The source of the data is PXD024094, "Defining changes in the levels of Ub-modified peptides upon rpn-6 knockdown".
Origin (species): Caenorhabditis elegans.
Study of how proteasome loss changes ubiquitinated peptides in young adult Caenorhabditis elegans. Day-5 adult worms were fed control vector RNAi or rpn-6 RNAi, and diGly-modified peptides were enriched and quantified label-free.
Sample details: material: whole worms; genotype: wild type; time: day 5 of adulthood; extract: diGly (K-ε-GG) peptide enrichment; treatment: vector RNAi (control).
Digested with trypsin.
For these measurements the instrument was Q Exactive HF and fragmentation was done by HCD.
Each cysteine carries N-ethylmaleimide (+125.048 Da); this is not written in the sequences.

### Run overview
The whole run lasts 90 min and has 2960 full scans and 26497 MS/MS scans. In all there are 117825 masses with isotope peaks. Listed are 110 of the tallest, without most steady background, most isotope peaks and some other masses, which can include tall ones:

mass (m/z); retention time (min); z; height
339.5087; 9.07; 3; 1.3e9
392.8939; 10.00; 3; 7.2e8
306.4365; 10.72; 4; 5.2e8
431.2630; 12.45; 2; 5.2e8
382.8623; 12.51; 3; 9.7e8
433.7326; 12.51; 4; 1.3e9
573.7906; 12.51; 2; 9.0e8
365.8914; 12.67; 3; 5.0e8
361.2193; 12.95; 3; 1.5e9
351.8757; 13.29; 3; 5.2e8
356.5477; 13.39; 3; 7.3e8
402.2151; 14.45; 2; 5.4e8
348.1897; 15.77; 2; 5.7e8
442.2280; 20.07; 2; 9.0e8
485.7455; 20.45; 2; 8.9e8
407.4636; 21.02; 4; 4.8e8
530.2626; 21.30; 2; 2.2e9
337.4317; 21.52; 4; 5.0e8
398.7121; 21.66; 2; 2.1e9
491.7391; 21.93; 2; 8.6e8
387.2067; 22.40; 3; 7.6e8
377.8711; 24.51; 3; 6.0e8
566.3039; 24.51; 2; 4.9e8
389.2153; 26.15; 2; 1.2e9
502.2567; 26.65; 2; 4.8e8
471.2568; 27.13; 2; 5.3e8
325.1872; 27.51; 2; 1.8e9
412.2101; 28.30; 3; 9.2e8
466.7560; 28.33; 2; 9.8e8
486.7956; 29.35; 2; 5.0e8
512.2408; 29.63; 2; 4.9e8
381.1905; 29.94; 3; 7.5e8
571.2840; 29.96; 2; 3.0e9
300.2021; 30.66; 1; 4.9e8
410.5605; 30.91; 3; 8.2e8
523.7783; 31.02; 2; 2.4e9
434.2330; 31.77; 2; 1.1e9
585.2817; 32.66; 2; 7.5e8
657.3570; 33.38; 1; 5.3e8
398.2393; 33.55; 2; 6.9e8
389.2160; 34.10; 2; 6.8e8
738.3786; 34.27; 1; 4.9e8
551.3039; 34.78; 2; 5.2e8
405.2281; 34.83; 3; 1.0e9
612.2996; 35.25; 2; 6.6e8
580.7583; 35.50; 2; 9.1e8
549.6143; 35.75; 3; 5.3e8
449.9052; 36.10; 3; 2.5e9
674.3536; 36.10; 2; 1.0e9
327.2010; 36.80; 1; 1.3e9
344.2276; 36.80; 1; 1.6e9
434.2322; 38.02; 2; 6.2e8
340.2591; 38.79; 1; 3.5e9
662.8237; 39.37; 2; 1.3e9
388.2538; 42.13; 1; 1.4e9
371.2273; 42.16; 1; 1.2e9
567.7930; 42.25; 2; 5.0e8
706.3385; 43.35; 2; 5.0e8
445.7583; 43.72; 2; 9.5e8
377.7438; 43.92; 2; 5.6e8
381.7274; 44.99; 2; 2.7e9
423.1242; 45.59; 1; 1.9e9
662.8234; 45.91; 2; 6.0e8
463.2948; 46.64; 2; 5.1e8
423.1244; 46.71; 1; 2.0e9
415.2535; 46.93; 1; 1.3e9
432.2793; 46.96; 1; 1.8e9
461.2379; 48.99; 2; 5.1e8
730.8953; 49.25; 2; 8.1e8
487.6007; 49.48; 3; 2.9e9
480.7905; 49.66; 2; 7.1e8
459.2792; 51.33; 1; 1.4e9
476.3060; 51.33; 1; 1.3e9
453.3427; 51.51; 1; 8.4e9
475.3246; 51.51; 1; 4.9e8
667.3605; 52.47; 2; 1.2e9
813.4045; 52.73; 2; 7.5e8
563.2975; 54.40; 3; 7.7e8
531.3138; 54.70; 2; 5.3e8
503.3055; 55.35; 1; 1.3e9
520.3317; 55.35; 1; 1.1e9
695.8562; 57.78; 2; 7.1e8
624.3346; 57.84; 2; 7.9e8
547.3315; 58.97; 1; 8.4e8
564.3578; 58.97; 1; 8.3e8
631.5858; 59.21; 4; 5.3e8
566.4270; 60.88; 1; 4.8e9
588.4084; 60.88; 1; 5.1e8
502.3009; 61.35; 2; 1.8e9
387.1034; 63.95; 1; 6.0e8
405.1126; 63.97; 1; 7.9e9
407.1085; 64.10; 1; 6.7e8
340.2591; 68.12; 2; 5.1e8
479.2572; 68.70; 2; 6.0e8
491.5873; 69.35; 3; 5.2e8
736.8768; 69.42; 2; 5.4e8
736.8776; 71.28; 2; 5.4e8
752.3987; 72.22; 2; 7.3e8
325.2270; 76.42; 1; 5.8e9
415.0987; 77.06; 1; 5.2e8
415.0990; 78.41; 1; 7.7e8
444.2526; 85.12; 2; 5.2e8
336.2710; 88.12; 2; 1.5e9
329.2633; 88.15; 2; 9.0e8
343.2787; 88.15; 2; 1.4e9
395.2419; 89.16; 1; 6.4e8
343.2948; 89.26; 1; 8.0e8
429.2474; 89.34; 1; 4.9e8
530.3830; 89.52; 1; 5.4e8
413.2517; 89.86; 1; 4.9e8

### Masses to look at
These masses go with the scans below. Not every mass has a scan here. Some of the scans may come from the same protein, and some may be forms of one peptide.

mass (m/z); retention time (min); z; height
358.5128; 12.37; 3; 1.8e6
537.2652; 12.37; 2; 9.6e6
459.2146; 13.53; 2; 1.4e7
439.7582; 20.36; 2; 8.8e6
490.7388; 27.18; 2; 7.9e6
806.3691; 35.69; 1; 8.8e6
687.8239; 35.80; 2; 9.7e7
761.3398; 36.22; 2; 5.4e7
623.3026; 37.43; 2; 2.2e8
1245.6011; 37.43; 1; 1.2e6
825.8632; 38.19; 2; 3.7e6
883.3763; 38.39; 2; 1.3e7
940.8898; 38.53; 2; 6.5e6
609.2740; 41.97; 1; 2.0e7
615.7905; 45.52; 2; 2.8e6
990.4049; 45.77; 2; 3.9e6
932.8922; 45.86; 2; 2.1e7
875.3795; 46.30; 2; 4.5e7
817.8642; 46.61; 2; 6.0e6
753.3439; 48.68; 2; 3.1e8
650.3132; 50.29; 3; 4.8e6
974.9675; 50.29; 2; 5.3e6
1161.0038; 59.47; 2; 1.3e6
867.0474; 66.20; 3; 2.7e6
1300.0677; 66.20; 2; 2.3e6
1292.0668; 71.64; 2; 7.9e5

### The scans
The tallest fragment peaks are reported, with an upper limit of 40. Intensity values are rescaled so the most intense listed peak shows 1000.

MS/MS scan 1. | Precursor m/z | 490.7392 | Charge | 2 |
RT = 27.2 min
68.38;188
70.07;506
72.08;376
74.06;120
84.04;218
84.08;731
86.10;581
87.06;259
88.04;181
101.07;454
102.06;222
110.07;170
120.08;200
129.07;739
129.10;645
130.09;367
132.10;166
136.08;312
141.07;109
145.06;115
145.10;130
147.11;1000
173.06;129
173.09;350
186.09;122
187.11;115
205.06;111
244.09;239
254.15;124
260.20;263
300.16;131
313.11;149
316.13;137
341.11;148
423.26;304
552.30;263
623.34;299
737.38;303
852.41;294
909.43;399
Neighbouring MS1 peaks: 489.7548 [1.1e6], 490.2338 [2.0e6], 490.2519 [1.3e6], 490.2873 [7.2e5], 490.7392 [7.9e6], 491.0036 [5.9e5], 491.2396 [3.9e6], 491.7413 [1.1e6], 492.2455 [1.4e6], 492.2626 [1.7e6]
Ion assignments: 84.04 = immonium E-H2O, 84.08 = immonium K-NH3, 86.10 = immonium L/I, 87.06 = immonium N, 88.04 = immonium D, 101.07 = a2, 102.06 = immonium E, 129.07 = b2, 129.10 = y1-H2O, 130.09 = y1-NH3, 136.08 = immonium Y, 145.06 = int(GD-CO), 147.11 = y1, 173.06 = int(GD), 186.09 = int(NA), 244.09 = b3, 260.20 = y2, 341.11 = b4-NH3, 423.26 = y3, 552.30 = y4, 623.34 = y5, 737.38 = y6, 852.41 = y7, 909.43 = y8
Ranked matches:
1) AGDNAEYIK (99%)

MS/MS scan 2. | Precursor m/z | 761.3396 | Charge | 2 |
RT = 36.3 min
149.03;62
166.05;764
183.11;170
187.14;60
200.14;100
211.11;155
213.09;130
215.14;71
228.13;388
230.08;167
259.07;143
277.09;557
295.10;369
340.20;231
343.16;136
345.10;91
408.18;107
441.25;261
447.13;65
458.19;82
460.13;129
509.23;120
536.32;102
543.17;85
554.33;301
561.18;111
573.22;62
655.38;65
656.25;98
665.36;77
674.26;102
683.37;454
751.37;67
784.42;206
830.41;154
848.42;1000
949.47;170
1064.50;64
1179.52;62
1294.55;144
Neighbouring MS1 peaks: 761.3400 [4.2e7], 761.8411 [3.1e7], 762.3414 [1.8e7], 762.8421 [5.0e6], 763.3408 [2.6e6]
Ion assignments: 166.05 = y1, 187.14 = int(TL-CO), 200.14 = a2, 211.11 = b2-NH3, 215.14 = int(TL), 228.13 = b2, 230.08 = int(ND), 277.09 = y2-H2O, 295.10 = y2, 340.20 = int(PK[+114.0429]), 343.16 = b3, 345.10 = int(NDD), 408.18 = y3, 441.25 = int(TPK[+114.0429]), 447.13 = int(DDDT), 458.19 = b4, 460.13 = int(NDDD), 509.23 = y4, 554.33 = int(PK[+114.0429]TL), 573.22 = b5, 656.25 = b6-H2O, 674.26 = b6, 683.37 = int(PK[+114.0429]TLE), 751.37 = y5, 784.42 = y6-CH4SO, 830.41 = y6-H2O, 848.42 = y6, 949.47 = y7, 1064.50 = y8, 1179.52 = y9, 1294.55 = y10
Ranked matches:
1) INDDDTPK[+114.0429]TLEM[+15.9949] (99%)

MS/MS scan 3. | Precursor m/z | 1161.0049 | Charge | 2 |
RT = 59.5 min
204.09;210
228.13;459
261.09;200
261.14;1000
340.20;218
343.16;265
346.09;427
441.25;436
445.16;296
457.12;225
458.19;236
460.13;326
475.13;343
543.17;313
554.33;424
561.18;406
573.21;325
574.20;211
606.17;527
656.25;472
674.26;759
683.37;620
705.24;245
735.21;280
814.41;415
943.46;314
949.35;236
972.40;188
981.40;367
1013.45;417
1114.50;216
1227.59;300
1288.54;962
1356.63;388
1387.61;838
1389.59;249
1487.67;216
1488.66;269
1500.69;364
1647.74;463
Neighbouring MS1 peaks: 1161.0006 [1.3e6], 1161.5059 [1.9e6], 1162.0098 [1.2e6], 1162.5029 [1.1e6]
Compared with scan 2, this peptide measures about 799.33 Da heavier. The peaks in common include scan 2's b2, b3, b4, b5 and b6. Shifted by that mass: scan 2's y6 to 1647.74 (y13 here).
Ion assignments: 228.13 = b2, 261.14 = y2, 343.16 = b3, 346.09 = int(DDD), 441.25 = int(TPK[+114.0429]), 445.16 = int(DDDV), 458.19 = b4, 460.13 = int(NDDD), 475.13 = int(EDDD), 554.33 = int(PK[+114.0429]TL), 573.21 = b5, 656.25 = b6-H2O, 674.26 = b6, 683.37 = int(PK[+114.0429]TLE), 814.41 = int(PK[+114.0429]TLEM), 972.40 = b16-H2O++, 981.40 = b16++, 1013.45 = b8, 1114.50 = b9, 1227.59 = b10, 1356.63 = b11, 1487.67 = b12, 1488.66 = b12 13C, 1647.74 = y13
Ranked matches:
1) INDDDTPK[+114.0429]TLEMEDDDVIE (99%)

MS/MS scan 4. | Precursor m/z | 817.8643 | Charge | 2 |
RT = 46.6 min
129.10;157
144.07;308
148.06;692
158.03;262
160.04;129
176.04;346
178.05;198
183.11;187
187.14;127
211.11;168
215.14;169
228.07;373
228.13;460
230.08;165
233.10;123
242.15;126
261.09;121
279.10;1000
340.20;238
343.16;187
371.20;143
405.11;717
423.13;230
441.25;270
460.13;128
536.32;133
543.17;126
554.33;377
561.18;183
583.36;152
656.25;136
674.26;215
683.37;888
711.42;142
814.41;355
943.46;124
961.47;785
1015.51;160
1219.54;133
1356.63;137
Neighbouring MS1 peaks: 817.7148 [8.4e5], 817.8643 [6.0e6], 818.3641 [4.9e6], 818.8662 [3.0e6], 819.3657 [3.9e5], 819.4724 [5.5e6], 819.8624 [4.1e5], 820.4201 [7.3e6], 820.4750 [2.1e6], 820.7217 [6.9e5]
Relative to scan 3, the neutral mass is about 686.28 Da lighter. The peaks in common include that scan's b2, b3, b6 and b11. Shifted by that mass: scan 3's y13 to 961.47 (y7 here).
Ion assignments: 148.06 = y1, 211.11 = b2-NH3, 228.13 = b2, 261.09 = y2-H2O, 279.10 = y2, 343.16 = b3, 441.25 = int(TPK[+114.0429]), 460.13 = int(NDDD), 554.33 = int(PK[+114.0429]TL), 656.25 = b6-H2O, 674.26 = b6, 683.37 = int(PK[+114.0429]TLE), 814.41 = int(PK[+114.0429]TLEM), 943.46 = y7-H2O, 961.47 = y7, 1356.63 = b11
Ranked matches:
1) INDDDTPK[+114.0429]TLEME (90%)

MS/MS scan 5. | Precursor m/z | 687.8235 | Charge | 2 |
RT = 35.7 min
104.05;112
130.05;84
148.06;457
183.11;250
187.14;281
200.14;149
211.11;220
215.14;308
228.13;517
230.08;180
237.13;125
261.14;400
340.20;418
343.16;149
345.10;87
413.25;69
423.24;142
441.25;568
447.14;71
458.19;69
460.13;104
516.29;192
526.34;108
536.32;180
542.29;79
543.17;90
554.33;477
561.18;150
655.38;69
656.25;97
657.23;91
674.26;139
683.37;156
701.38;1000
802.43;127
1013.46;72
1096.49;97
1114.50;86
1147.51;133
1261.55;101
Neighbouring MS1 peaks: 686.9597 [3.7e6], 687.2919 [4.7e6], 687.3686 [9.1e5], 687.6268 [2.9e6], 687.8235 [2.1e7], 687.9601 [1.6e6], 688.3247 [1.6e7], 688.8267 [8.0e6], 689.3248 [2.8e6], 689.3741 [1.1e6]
Compared with scan 4, the neutral mass is about 260.08 Da lighter. The peaks in common include that scan's b2, b3, b6 and y1. Moved by the same mass: that scan's y7 to 701.38 (y5 here).
Ion assignments: 130.05 = y1-H2O, 148.06 = y1, 187.14 = int(TL-CO), 200.14 = a2, 211.11 = b2-NH3, 215.14 = int(TL), 228.13 = b2, 230.08 = int(ND), 261.14 = y2, 340.20 = int(PK[+114.0429]), 343.16 = b3, 345.10 = int(NDD), 423.24 = int(TPK[+114.0429]-H2O), 441.25 = int(TPK[+114.0429]), 447.14 = int(DDDT), 458.19 = b4, 460.13 = int(NDDD), 542.29 = int(TPK[+114.0429]T), 554.33 = int(PK[+114.0429]TL), 656.25 = b6-H2O, 657.23 = b6-NH3, 674.26 = b6, 683.37 = y5-H2O, 701.38 = y5, 802.43 = y6, 1013.46 = b8, 1096.49 = b9-H2O, 1114.50 = b9, 1147.51 = y9, 1261.55 = y10
Ranked matches:
1) INDDDTPK[+114.0429]TLE (99%)

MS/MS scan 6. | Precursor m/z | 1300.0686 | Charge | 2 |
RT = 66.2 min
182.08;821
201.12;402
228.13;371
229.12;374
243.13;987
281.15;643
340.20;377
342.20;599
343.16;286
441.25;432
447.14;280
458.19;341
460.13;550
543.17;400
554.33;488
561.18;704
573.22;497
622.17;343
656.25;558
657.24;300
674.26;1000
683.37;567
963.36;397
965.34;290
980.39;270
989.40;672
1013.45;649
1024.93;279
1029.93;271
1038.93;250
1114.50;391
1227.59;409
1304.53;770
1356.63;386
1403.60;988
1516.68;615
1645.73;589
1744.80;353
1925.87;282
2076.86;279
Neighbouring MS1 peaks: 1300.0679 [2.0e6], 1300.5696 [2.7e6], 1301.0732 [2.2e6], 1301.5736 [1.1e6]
Compared with scan 2, this peptide measures about 1077.46 Da heavier. The peaks in common include that scan's b2, b3, b4, b5 and b6. Shifted by that mass: scan 2's y6 to 1925.87 (y15 here).
Ion assignments: 182.08 = y1, 201.12 = int(EV-CO), 228.13 = b2, 229.12 = int(EV), 243.13 = int(LE), 281.15 = y2, 340.20 = int(PK[+114.0429]), 342.20 = int(VIE), 343.16 = b3, 441.25 = int(TPK[+114.0429]), 447.14 = int(DDDT), 458.19 = b4, 460.13 = int(NDDD), 554.33 = int(PK[+114.0429]TL), 573.22 = b5, 656.25 = b6-H2O, 657.24 = b6-NH3, 674.26 = b6, 683.37 = int(PK[+114.0429]TLE), 980.39 = b16-H2O++, 989.40 = b16++, 1013.45 = b8, 1029.93 = b17-H2O++, 1038.93 = b17++, 1114.50 = b9, 1227.59 = b10, 1356.63 = b11, 1925.87 = y15, 2076.86 = b17
Ranked matches:
1) INDDDTPK[+114.0429]TLEM[+15.9949]EDDDVIEVY (99%)

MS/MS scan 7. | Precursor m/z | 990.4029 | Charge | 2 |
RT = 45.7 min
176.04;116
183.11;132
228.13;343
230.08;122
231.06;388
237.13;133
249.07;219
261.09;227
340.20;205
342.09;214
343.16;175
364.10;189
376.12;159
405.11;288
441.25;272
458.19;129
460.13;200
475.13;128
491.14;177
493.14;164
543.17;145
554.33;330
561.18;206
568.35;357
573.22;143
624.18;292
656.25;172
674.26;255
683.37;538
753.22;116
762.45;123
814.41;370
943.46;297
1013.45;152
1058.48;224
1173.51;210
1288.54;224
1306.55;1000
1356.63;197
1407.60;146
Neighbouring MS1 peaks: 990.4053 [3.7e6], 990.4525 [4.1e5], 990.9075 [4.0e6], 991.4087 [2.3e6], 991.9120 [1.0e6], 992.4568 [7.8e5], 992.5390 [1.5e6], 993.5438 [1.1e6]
Against scan 3, the neutral mass is about 341.20 Da lighter. Recurring here: that scan's b2, b3, b4, b5, b6, b8 and b11. Shifted by that mass: that scan's y13 to 1306.55 (y10 here).
Ion assignments: 228.13 = b2, 230.08 = int(ND), 231.06 = y2-H2O, 249.07 = y2, 261.09 = int(EM), 340.20 = int(PK[+114.0429]), 343.16 = b3, 364.10 = y3, 376.12 = int(MED), 441.25 = int(TPK[+114.0429]), 458.19 = b4, 460.13 = int(NDDD), 475.13 = y4-H2O, 491.14 = int(MEDD), 493.14 = y4, 554.33 = int(PK[+114.0429]TL), 573.22 = b5, 624.18 = y5, 656.25 = b6-H2O, 674.26 = b6, 683.37 = int(PK[+114.0429]TLE), 753.22 = y6, 814.41 = int(PK[+114.0429]TLEM), 1013.45 = b8, 1288.54 = y10-H2O, 1306.55 = y10, 1356.63 = b11, 1407.60 = y11
Ranked matches:
1) INDDDTPK[+114.0429]TLEMEDDD (99%)

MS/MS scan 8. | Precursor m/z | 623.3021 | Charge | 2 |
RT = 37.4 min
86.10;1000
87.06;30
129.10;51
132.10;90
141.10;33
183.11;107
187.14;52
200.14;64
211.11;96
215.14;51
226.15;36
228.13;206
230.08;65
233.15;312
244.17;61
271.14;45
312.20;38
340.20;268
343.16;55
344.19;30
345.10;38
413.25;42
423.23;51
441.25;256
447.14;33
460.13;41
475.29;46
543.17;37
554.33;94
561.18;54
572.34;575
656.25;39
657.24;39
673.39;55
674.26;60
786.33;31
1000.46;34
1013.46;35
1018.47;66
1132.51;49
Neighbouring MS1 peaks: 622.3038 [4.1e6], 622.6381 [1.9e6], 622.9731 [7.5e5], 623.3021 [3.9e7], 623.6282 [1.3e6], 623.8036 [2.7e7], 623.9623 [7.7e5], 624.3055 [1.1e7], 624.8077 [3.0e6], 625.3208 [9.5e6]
Compared with scan 5, this peptide measures about 129.04 Da lighter. Shared peaks include scan 5's b2, b3, b6 and b8. Moved by the same mass: that scan's y2 to 132.10 (y1 here), y5 to 572.34 (y4 here), y6 to 673.39 (y5 here), y9 to 1018.47 (y8 here), y10 to 1132.51 (y9 here).
Ion assignments: 86.10 = immonium L/I, 87.06 = immonium N, 132.10 = y1, 200.14 = a2, 211.11 = b2-NH3, 215.14 = y2-H2O, 228.13 = b2, 230.08 = int(ND), 233.15 = y2, 312.20 = int(PK[+114.0429]-CO), 340.20 = int(PK[+114.0429]), 343.16 = b3, 344.19 = int(K[+114.0429]T), 345.10 = int(NDD), 423.23 = int(TPK[+114.0429]-H2O), 441.25 = int(TPK[+114.0429]), 447.14 = int(DDDT), 460.13 = int(NDDD), 475.29 = y3, 554.33 = y4-H2O, 572.34 = y4, 656.25 = b6-H2O, 657.24 = b6-NH3, 673.39 = y5, 674.26 = b6, 1000.46 = y8-H2O, 1013.46 = b8, 1018.47 = y8, 1132.51 = y9
Ranked matches:
1) INDDDTPK[+114.0429]TL (99%)

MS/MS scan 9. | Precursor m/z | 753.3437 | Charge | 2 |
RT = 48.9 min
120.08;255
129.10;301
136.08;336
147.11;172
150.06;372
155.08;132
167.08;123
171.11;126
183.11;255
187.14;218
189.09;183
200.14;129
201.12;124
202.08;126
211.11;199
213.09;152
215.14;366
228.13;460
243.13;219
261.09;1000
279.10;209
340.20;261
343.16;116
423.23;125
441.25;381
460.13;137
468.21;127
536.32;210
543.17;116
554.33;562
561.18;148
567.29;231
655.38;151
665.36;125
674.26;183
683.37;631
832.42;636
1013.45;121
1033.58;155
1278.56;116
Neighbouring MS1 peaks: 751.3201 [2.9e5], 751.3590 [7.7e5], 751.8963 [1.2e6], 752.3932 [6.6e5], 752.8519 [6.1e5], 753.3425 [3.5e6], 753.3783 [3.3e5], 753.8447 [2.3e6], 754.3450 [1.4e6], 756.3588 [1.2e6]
Compared with scan 2, this peptide measures about 15.99 Da lighter. Recurring here: that scan's b2, b3 and b6. Shifted by that mass: that scan's y1 to 150.06, y2 to 279.10, y6 to 832.42, y10 to 1278.56.
Ion assignments: 150.06 = y1, 200.14 = a2, 211.11 = b2-NH3, 228.13 = b2, 261.09 = y2-H2O, 279.10 = y2, 343.16 = b3, 423.23 = int(TPK[+114.0429]-H2O), 441.25 = int(TPK[+114.0429]), 460.13 = int(NDDD), 554.33 = int(PK[+114.0429]TL), 674.26 = b6, 683.37 = int(PK[+114.0429]TLE), 832.42 = y6, 1013.45 = b8, 1278.56 = y10
Ranked matches:
1) INDDDTPK[+114.0429]TLEM (99%)

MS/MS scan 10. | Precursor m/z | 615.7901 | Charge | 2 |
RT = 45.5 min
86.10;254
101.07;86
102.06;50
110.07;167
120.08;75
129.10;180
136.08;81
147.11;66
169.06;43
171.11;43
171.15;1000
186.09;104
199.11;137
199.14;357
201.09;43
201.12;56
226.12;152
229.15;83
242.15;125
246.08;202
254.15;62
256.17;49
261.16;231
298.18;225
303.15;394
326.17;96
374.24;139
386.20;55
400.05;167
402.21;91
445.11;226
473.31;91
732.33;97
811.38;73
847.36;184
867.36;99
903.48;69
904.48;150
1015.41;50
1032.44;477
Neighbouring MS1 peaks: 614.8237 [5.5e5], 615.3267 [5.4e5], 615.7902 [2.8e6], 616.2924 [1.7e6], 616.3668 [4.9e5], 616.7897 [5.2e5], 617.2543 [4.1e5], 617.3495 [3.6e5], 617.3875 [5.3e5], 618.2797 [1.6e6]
Ion assignments: 101.07 = immonium Q, 102.06 = immonium E, 110.07 = immonium H, 120.08 = immonium F, 171.15 = a2, 186.09 = int(GQ), 199.14 = b2, 256.17 = b3, 303.15 = y2, 402.21 = y3, 732.33 = y6, 847.36 = y7, 1015.41 = y9-NH3, 1032.44 = y9
Ranked matches:
1) VVGQDSNEVHF (99%)

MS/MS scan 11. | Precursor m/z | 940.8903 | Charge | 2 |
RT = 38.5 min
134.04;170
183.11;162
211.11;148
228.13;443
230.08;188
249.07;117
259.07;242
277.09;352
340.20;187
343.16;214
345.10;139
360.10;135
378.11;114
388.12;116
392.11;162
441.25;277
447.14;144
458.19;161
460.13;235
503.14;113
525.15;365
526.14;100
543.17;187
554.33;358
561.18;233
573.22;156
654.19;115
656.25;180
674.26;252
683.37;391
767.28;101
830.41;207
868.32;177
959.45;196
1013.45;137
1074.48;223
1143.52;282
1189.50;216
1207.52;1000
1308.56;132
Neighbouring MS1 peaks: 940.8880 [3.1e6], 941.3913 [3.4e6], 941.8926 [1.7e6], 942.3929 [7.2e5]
Against scan 2, this peptide measures about 359.10 Da heavier. Shared peaks include that scan's b2, b3, b4, b5 and b6. Shifted by that mass: that scan's y1 to 525.15 (y4 here), y2 to 654.19 (y5 here), y3 to 767.28 (y6 here), y4 to 868.32 (y7 here), y6 to 1207.52 (y9 here).
Ion assignments: 134.04 = y1, 211.11 = b2-NH3, 228.13 = b2, 230.08 = int(ND), 249.07 = y2, 259.07 = int(EM[+15.9949]-H2O), 277.09 = int(EM[+15.9949]), 340.20 = int(PK[+114.0429]), 343.16 = b3, 345.10 = int(NDD), 360.10 = y3-H2O, 378.11 = y3, 392.11 = int(M[+15.9949]ED), 441.25 = int(TPK[+114.0429]), 447.14 = int(DDDT), 458.19 = b4, 460.13 = int(NDDD), 525.15 = y4, 554.33 = int(PK[+114.0429]TL), 573.22 = b5, 654.19 = y5, 656.25 = b6-H2O, 674.26 = b6, 683.37 = int(PK[+114.0429]TLE), 767.28 = y6, 830.41 = int(PK[+114.0429]TLEM[+15.9949]), 868.32 = y7, 1013.45 = b8, 1143.52 = y9-CH4SO, 1189.50 = y9-H2O, 1207.52 = y9, 1308.56 = y10
Ranked matches:
1) INDDDTPK[+114.0429]TLEM[+15.9949]EDD (99%)

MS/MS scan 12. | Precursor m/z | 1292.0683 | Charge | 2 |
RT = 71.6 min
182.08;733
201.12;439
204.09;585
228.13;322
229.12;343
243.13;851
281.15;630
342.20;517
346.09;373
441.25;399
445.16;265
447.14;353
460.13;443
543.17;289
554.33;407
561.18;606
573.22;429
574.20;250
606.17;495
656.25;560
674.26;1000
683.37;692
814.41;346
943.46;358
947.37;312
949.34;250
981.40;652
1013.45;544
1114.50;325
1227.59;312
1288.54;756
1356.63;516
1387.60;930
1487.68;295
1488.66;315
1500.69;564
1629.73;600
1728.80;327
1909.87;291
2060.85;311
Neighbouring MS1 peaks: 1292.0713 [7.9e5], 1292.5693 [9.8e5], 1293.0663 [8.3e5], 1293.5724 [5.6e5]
Against scan 6, the neutral mass is about 16.00 Da lighter. Shared peaks include scan 6's b5, b6, b8, b9, b10, b11, y1 and y2. Shifted by that mass, divided by the ion's charge: scan 6's b16++ to 981.40, b17 to 2060.85, y15 to 1909.87.
Ion assignments: 182.08 = y1, 228.13 = b2, 281.15 = y2, 342.20 = int(VIE), 346.09 = int(DDD), 441.25 = int(TPK[+114.0429]), 445.16 = int(DDDV), 447.14 = int(DDDT), 460.13 = int(NDDD), 554.33 = int(PK[+114.0429]TL), 573.22 = b5, 656.25 = b6-H2O, 674.26 = b6, 683.37 = int(PK[+114.0429]TLE), 814.41 = int(PK[+114.0429]TLEM), 981.40 = b16++, 1013.45 = b8, 1114.50 = b9, 1227.59 = b10, 1356.63 = b11, 1487.68 = b12, 1909.87 = y15, 2060.85 = b17
Ranked matches:
1) INDDDTPK[+114.0429]TLEMEDDDVIEVY (99%)

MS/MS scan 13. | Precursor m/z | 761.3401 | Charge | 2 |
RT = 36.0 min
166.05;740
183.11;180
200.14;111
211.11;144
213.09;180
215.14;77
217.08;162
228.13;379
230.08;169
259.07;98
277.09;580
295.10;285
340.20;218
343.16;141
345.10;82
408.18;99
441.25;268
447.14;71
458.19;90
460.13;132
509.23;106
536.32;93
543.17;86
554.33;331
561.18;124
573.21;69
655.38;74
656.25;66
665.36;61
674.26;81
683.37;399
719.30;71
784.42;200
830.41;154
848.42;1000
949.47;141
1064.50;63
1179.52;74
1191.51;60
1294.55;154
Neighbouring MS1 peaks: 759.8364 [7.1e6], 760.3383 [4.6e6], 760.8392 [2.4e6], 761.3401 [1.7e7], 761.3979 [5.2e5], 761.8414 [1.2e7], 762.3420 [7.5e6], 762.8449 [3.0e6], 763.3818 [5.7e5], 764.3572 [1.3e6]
Same precursor as scan 2 and at about the same time. The peaks in common include scan 2's y2, y3, y4, y6, y7, y8, y9 and y10.
Ion assignments: 166.05 = y1, 200.14 = a2, 211.11 = b2-NH3, 215.14 = int(TL), 217.08 = int(DT), 228.13 = b2, 230.08 = int(ND), 277.09 = y2-H2O, 295.10 = y2, 340.20 = int(PK[+114.0429]), 343.16 = b3, 345.10 = int(NDD), 408.18 = y3, 441.25 = int(TPK[+114.0429]), 447.14 = int(DDDT), 458.19 = b4, 460.13 = int(NDDD), 509.23 = y4, 554.33 = int(PK[+114.0429]TL), 573.21 = b5, 656.25 = b6-H2O, 674.26 = b6, 683.37 = int(PK[+114.0429]TLE), 784.42 = y6-CH4SO, 830.41 = y6-H2O, 848.42 = y6, 949.47 = y7, 1064.50 = y8, 1179.52 = y9, 1294.55 = y10
Ranked matches:
1) INDDDTPK[+114.0429]TLEM[+15.9949] (99%)

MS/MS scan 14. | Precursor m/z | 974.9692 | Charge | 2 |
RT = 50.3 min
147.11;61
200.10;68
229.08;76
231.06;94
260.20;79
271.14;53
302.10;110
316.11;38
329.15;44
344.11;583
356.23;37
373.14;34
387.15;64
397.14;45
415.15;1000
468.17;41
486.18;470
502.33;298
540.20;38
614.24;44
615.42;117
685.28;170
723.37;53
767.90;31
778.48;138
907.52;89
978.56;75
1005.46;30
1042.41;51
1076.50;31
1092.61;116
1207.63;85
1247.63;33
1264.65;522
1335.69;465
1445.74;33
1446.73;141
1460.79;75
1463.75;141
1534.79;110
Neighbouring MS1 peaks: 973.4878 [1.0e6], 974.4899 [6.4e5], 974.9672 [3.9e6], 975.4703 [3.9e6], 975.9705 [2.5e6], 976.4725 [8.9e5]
Ion assignments: 147.11 = y1, 200.10 = int(AQ), 229.08 = b2, 231.06 = int(DD), 260.20 = y2, 271.14 = int(AAQ), 302.10 = int(DDA), 316.11 = a3, 344.11 = b3, 356.23 = int(IK[+114.0429]), 373.14 = int(DDAA), 387.15 = a4, 397.14 = b4-H2O, 415.15 = b4, 468.17 = b5-H2O, 486.18 = b5, 502.33 = y3, 614.24 = b6, 615.42 = y4, 685.28 = b7, 723.37 = y12-H2O++, 767.90 = y13++, 778.48 = y5, 907.52 = y6, 978.56 = y7, 1042.41 = b11, 1092.61 = y8, 1207.63 = y9, 1247.63 = y10-NH3, 1264.65 = y10, 1335.69 = y11, 1445.74 = y12-H2O, 1446.73 = y12-NH3, 1463.75 = y12, 1534.79 = y13
Ranked matches:
1) [+42.0106]-ADDAAQAGDNAEYIK[+114.0429]IK (99%)

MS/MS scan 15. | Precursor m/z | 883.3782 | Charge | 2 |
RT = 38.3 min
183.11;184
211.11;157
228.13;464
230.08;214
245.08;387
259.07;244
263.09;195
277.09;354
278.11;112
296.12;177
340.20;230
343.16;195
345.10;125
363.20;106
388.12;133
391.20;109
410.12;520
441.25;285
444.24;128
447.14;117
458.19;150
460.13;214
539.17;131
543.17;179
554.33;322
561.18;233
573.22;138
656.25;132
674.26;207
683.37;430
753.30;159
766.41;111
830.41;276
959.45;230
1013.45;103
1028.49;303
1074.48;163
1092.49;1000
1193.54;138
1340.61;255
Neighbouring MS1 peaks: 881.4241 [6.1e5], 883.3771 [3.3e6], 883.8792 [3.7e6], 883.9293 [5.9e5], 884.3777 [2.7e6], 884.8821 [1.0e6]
Relative to scan 11, this peptide measures about 115.02 Da lighter. The peaks in common include that scan's b2, b3, b4, b5, b6 and b8. Shifted by that mass: scan 11's y3 to 263.09 (y2 here), y4 to 410.12 (y3 here), y5 to 539.17 (y4 here), y7 to 753.30 (y6 here), y9 to 1092.49 (y8 here).
Ion assignments: 211.11 = b2-NH3, 228.13 = b2, 230.08 = int(ND), 245.08 = y2-H2O, 259.07 = int(EM[+15.9949]-H2O), 263.09 = y2, 277.09 = int(EM[+15.9949]), 340.20 = int(PK[+114.0429]), 343.16 = b3, 345.10 = int(NDD), 410.12 = y3, 441.25 = int(TPK[+114.0429]), 447.14 = int(DDDT), 458.19 = b4, 460.13 = int(NDDD), 539.17 = y4, 554.33 = int(PK[+114.0429]TL), 573.22 = b5, 656.25 = b6-H2O, 674.26 = b6, 683.37 = int(PK[+114.0429]TLE), 753.30 = y6, 830.41 = int(PK[+114.0429]TLEM[+15.9949]), 1013.45 = b8, 1028.49 = y8-CH4SO, 1074.48 = y8-H2O, 1092.49 = y8, 1193.54 = y9
Ranked matches:
1) INDDDTPK[+114.0429]TLEM[+15.9949]ED (99%)

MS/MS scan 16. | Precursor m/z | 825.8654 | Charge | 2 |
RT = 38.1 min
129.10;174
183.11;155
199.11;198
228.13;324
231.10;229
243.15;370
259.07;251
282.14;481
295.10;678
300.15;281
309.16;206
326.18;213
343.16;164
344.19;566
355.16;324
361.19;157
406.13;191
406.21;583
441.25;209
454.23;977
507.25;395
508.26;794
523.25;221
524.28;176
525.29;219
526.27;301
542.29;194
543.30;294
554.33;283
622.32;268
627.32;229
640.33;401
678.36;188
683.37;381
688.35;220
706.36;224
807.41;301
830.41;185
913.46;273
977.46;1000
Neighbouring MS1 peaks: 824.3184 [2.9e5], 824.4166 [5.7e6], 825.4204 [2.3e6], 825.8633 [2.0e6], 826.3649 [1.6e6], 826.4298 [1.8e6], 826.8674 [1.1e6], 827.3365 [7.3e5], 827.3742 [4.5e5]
Compared with scan 4, this peptide measures about 16.00 Da heavier. Shared peaks include scan 4's b2 and b3. Shifted by that mass: scan 4's y2 to 295.10, y7 to 977.46.
Ion assignments: 228.13 = b2, 231.10 = y2-CH4SO, 295.10 = y2, 343.16 = b3, 406.13 = y3-H2O, 913.46 = y7-CH4SO, 977.46 = y7
Ranked matches:
1) INDDDTPK[+114.0429]TLEM[+15.9949]E (55%)

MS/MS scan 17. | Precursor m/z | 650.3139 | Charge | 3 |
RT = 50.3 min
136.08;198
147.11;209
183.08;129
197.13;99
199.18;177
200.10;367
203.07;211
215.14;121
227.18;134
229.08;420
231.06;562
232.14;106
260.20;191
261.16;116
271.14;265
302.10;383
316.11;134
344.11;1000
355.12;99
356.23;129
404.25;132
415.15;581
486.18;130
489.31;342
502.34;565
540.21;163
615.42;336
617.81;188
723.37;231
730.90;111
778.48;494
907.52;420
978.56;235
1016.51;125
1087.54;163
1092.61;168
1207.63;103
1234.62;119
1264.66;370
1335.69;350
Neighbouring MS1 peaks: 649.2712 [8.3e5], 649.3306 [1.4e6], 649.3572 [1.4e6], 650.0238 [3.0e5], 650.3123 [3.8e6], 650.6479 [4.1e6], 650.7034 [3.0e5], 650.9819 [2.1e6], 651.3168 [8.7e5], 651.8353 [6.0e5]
Same neutral mass as scan 14, at another charge and at about the same time. Recurring here: that scan's y4, y5, y6, y7, y8, y9, y10 and y11.
Ion assignments: 136.08 = immonium Y, 147.11 = y1, 200.10 = int(AQ), 203.07 = int(DD-CO), 229.08 = b2, 231.06 = int(DD), 260.20 = y2, 271.14 = int(AAQ), 302.10 = int(DDA), 316.11 = a3, 344.11 = b3, 356.23 = int(IK[+114.0429]), 415.15 = b4, 486.18 = b5, 502.34 = y3, 615.42 = y4, 723.37 = y12-H2O++, 778.48 = y5, 907.52 = y6, 978.56 = y7, 1092.61 = y8, 1207.63 = y9, 1264.66 = y10, 1335.69 = y11
Ranked matches:
1) [+42.0106]-ADDAAQAGDNAEYIK[+114.0429]IK (99%)

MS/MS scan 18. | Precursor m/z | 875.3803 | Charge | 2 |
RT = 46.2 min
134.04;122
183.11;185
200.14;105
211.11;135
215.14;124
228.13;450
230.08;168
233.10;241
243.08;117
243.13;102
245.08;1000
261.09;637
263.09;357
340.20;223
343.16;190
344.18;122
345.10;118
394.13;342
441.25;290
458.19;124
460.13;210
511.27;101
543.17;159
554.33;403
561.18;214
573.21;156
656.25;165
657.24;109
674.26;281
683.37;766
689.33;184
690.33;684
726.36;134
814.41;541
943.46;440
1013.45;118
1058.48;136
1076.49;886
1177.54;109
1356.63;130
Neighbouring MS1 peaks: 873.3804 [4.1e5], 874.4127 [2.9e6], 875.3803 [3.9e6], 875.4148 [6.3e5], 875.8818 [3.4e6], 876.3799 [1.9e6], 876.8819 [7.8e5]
Compared with scan 15, this peptide measures about 16.00 Da lighter. The peaks in common include scan 15's b2, b3, b4, b5, b6, b8 and y2. Moved by the same mass: that scan's y3 to 394.13, y8 to 1076.49, y9 to 1177.54.
Ion assignments: 134.04 = y1, 200.14 = a2, 211.11 = b2-NH3, 215.14 = int(TL), 228.13 = b2, 230.08 = int(ND), 233.10 = int(EM-CO), 243.08 = int(EM-H2O), 243.13 = int(LE), 245.08 = y2-H2O, 261.09 = int(EM), 263.09 = y2, 340.20 = int(PK[+114.0429]), 343.16 = b3, 344.18 = int(TLE), 345.10 = int(NDD), 394.13 = y3, 441.25 = int(TPK[+114.0429]), 458.19 = b4, 460.13 = int(NDDD), 554.33 = int(PK[+114.0429]TL), 573.21 = b5, 656.25 = b6-H2O, 657.24 = b6-NH3, 674.26 = b6, 683.37 = int(PK[+114.0429]TLE), 814.41 = int(PK[+114.0429]TLEM), 1013.45 = b8, 1058.48 = y8-H2O, 1076.49 = y8, 1177.54 = y9, 1356.63 = b11
Ranked matches:
1) INDDDTPK[+114.0429]TLEMED (99%)

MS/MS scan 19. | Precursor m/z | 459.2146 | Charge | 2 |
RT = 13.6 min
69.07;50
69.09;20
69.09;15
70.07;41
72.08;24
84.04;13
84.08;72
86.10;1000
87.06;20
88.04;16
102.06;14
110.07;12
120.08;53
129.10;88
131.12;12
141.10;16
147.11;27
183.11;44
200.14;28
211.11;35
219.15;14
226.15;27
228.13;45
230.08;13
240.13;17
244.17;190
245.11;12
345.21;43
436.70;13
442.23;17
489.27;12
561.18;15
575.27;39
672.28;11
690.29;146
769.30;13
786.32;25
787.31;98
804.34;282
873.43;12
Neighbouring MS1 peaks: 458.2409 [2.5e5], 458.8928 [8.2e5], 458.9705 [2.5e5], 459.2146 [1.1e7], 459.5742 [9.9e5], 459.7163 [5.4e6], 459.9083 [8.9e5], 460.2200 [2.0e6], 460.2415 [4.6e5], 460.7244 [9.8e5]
Compared with scan 8, the neutral mass is about 328.17 Da lighter. Shared peaks include scan 8's b2. Shifted by that mass: scan 8's y3 to 147.11 (y1 here), y4 to 244.17 (y2 here), y5 to 345.21 (y3 here), y8 to 690.29 (y6 here), y9 to 804.34 (y7 here).
Ion assignments: 70.07 = immonium P, 84.08 = immonium K-NH3, 86.10 = immonium L/I, 87.06 = immonium N, 88.04 = immonium D, 129.10 = y1-H2O, 147.11 = y1, 200.14 = a2, 211.11 = b2-NH3, 226.15 = y2-H2O, 228.13 = b2, 230.08 = int(ND), 244.17 = y2, 345.21 = y3, 442.23 = y4-H2O, 575.27 = y5, 672.28 = y6-H2O, 690.29 = y6, 786.32 = y7-H2O, 787.31 = y7-NH3, 804.34 = y7
Ranked matches:
1) INDDDTPK (99%)

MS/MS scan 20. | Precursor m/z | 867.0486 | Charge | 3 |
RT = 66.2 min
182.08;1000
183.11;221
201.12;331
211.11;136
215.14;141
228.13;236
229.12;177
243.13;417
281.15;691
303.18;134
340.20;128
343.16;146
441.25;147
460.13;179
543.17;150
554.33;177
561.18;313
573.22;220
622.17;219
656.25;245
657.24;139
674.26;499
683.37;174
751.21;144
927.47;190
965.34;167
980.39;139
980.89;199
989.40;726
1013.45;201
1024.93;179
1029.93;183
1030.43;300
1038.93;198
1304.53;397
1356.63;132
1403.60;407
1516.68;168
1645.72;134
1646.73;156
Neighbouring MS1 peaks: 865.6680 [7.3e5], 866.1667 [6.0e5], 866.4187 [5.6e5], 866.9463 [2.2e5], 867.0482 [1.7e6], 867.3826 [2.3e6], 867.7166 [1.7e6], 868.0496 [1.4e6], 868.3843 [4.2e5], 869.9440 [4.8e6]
The same neutral mass as scan 6, at another charge and at about the same time. Recurring here: that scan's b5, b6, b8, b11, b16++, b17++, y1 and y2.
Ion assignments: 182.08 = y1, 201.12 = int(EV-CO), 211.11 = b2-NH3, 215.14 = int(TL), 228.13 = b2, 229.12 = int(EV), 243.13 = int(LE), 281.15 = y2, 340.20 = int(PK[+114.0429]), 343.16 = b3, 441.25 = int(TPK[+114.0429]), 460.13 = int(NDDD), 554.33 = int(PK[+114.0429]TL), 573.22 = b5, 656.25 = b6-H2O, 657.24 = b6-NH3, 674.26 = b6, 683.37 = int(PK[+114.0429]TLE), 980.39 = b16-H2O++, 980.89 = b16-NH3++, 989.40 = b16++, 1013.45 = b8, 1029.93 = b17-H2O++, 1030.43 = b17-NH3++, 1038.93 = b17++, 1356.63 = b11
Ranked matches:
1) INDDDTPK[+114.0429]TLEM[+15.9949]EDDDVIEVY (99%)

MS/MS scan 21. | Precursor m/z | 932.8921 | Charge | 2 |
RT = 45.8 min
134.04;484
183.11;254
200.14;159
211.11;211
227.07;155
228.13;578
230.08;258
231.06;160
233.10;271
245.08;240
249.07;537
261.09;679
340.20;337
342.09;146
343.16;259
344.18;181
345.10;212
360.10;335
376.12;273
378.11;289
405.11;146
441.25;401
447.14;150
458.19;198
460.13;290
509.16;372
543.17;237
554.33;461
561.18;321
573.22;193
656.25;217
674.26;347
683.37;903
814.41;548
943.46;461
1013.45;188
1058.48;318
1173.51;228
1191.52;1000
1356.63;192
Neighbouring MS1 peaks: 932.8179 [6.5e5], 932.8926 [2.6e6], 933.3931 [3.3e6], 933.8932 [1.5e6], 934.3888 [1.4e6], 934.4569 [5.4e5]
Compared with scan 11, the neutral mass is about 16.00 Da lighter. Shared peaks include scan 11's b3, b4, b5, b6, b8, y1, y2 and y3. Moved by the same mass: that scan's y4 to 509.16, y9 to 1191.52.
Ion assignments: 134.04 = y1, 200.14 = a2, 211.11 = b2-NH3, 227.07 = int(ED-H2O), 228.13 = b2, 230.08 = int(ND), 231.06 = y2-H2O, 233.10 = int(EM-CO), 245.08 = int(ED), 249.07 = y2, 261.09 = int(EM), 340.20 = int(PK[+114.0429]), 343.16 = b3, 344.18 = int(TLE), 345.10 = int(NDD), 360.10 = y3-H2O, 376.12 = int(MED), 378.11 = y3, 441.25 = int(TPK[+114.0429]), 447.14 = int(DDDT), 458.19 = b4, 460.13 = int(NDDD), 509.16 = y4, 554.33 = int(PK[+114.0429]TL), 573.22 = b5, 656.25 = b6-H2O, 674.26 = b6, 683.37 = int(PK[+114.0429]TLE), 814.41 = int(PK[+114.0429]TLEM), 1013.45 = b8, 1173.51 = y9-H2O, 1191.52 = y9, 1356.63 = b11
Ranked matches:
1) INDDDTPK[+114.0429]TLEMEDD (99%)

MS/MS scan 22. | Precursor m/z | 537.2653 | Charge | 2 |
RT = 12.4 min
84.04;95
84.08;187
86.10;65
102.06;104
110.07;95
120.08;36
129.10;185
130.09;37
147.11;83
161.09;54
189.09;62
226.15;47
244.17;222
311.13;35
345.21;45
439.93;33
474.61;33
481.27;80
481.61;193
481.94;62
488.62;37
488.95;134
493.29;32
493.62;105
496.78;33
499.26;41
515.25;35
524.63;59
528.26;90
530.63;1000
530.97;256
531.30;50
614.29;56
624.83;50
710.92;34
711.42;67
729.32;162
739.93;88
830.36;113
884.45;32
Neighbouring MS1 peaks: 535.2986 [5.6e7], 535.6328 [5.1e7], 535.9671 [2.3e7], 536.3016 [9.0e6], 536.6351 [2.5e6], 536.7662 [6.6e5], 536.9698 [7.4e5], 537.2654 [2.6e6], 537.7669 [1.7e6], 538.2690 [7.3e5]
Against scan 19, this peptide measures about 156.10 Da heavier. Recurring here: that scan's y1, y2 and y3.
Ion assignments: 84.08 = immonium K-NH3, 86.10 = immonium L/I, 129.10 = y1-H2O, 130.09 = y1-NH3, 147.11 = y1, 226.15 = y2-H2O, 244.17 = y2, 345.21 = y3, 499.26 = b4, 528.26 = p-H2O++, 614.29 = b5, 729.32 = b6, 830.36 = b7
Ranked matches:
1) RINDDDTPK (90%)

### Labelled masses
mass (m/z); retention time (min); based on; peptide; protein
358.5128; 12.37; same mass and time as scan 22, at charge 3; RINDDDTPK; smo-1
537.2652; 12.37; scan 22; RINDDDTPK; smo-1
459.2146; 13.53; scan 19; INDDDTPK; smo-1 (or a close relative)
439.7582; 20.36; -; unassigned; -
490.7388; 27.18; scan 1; AGDNAEYIK; smo-1
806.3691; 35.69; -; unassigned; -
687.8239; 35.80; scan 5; INDDDTPK[+114.0429]TLE; smo-1
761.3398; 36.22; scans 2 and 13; INDDDTPK[+114.0429]TLEM[+15.9949]; smo-1
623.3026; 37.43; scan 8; INDDDTPK[+114.0429]TL; smo-1
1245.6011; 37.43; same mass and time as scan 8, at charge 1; INDDDTPK[+114.0429]TL; smo-1
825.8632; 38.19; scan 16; INDDDTPK[+114.0429]TLEM[+15.9949]E (uncertain); smo-1, if the peptide is right
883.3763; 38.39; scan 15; INDDDTPK[+114.0429]TLEM[+15.9949]ED; smo-1
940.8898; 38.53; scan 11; INDDDTPK[+114.0429]TLEM[+15.9949]EDD; smo-1
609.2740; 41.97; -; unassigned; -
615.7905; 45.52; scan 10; VVGQDSNEVHF; smo-1
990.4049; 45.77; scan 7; INDDDTPK[+114.0429]TLEMEDDD; smo-1
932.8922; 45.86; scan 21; INDDDTPK[+114.0429]TLEMEDD; smo-1
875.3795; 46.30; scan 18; INDDDTPK[+114.0429]TLEMED; smo-1
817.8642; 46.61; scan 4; INDDDTPK[+114.0429]TLEME; smo-1
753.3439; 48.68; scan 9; INDDDTPK[+114.0429]TLEM; smo-1
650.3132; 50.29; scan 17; [+42.0106]-ADDAAQAGDNAEYIK[+114.0429]IK; smo-1
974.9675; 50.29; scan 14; [+42.0106]-ADDAAQAGDNAEYIK[+114.0429]IK; smo-1
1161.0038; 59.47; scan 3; INDDDTPK[+114.0429]TLEMEDDDVIE; smo-1
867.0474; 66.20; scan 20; INDDDTPK[+114.0429]TLEM[+15.9949]EDDDVIEVY; smo-1
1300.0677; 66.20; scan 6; INDDDTPK[+114.0429]TLEM[+15.9949]EDDDVIEVY; smo-1
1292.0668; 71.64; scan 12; INDDDTPK[+114.0429]TLEMEDDDVIEVY; smo-1

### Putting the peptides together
- Scans 1, 2, 3, 4, 5, 6, 7, 8, 9, 10, 11, 12, 13, 14, 15, 17, 18, 19, 20, 21 and 22: 14 peptides of Small ubiquitin-related modifier (smo-1, P55853). These scans cover residues 2-29 and 63-84 of its 91 residues. 1 of the peptides could also come from a close relative. Scan 16 may belong here too.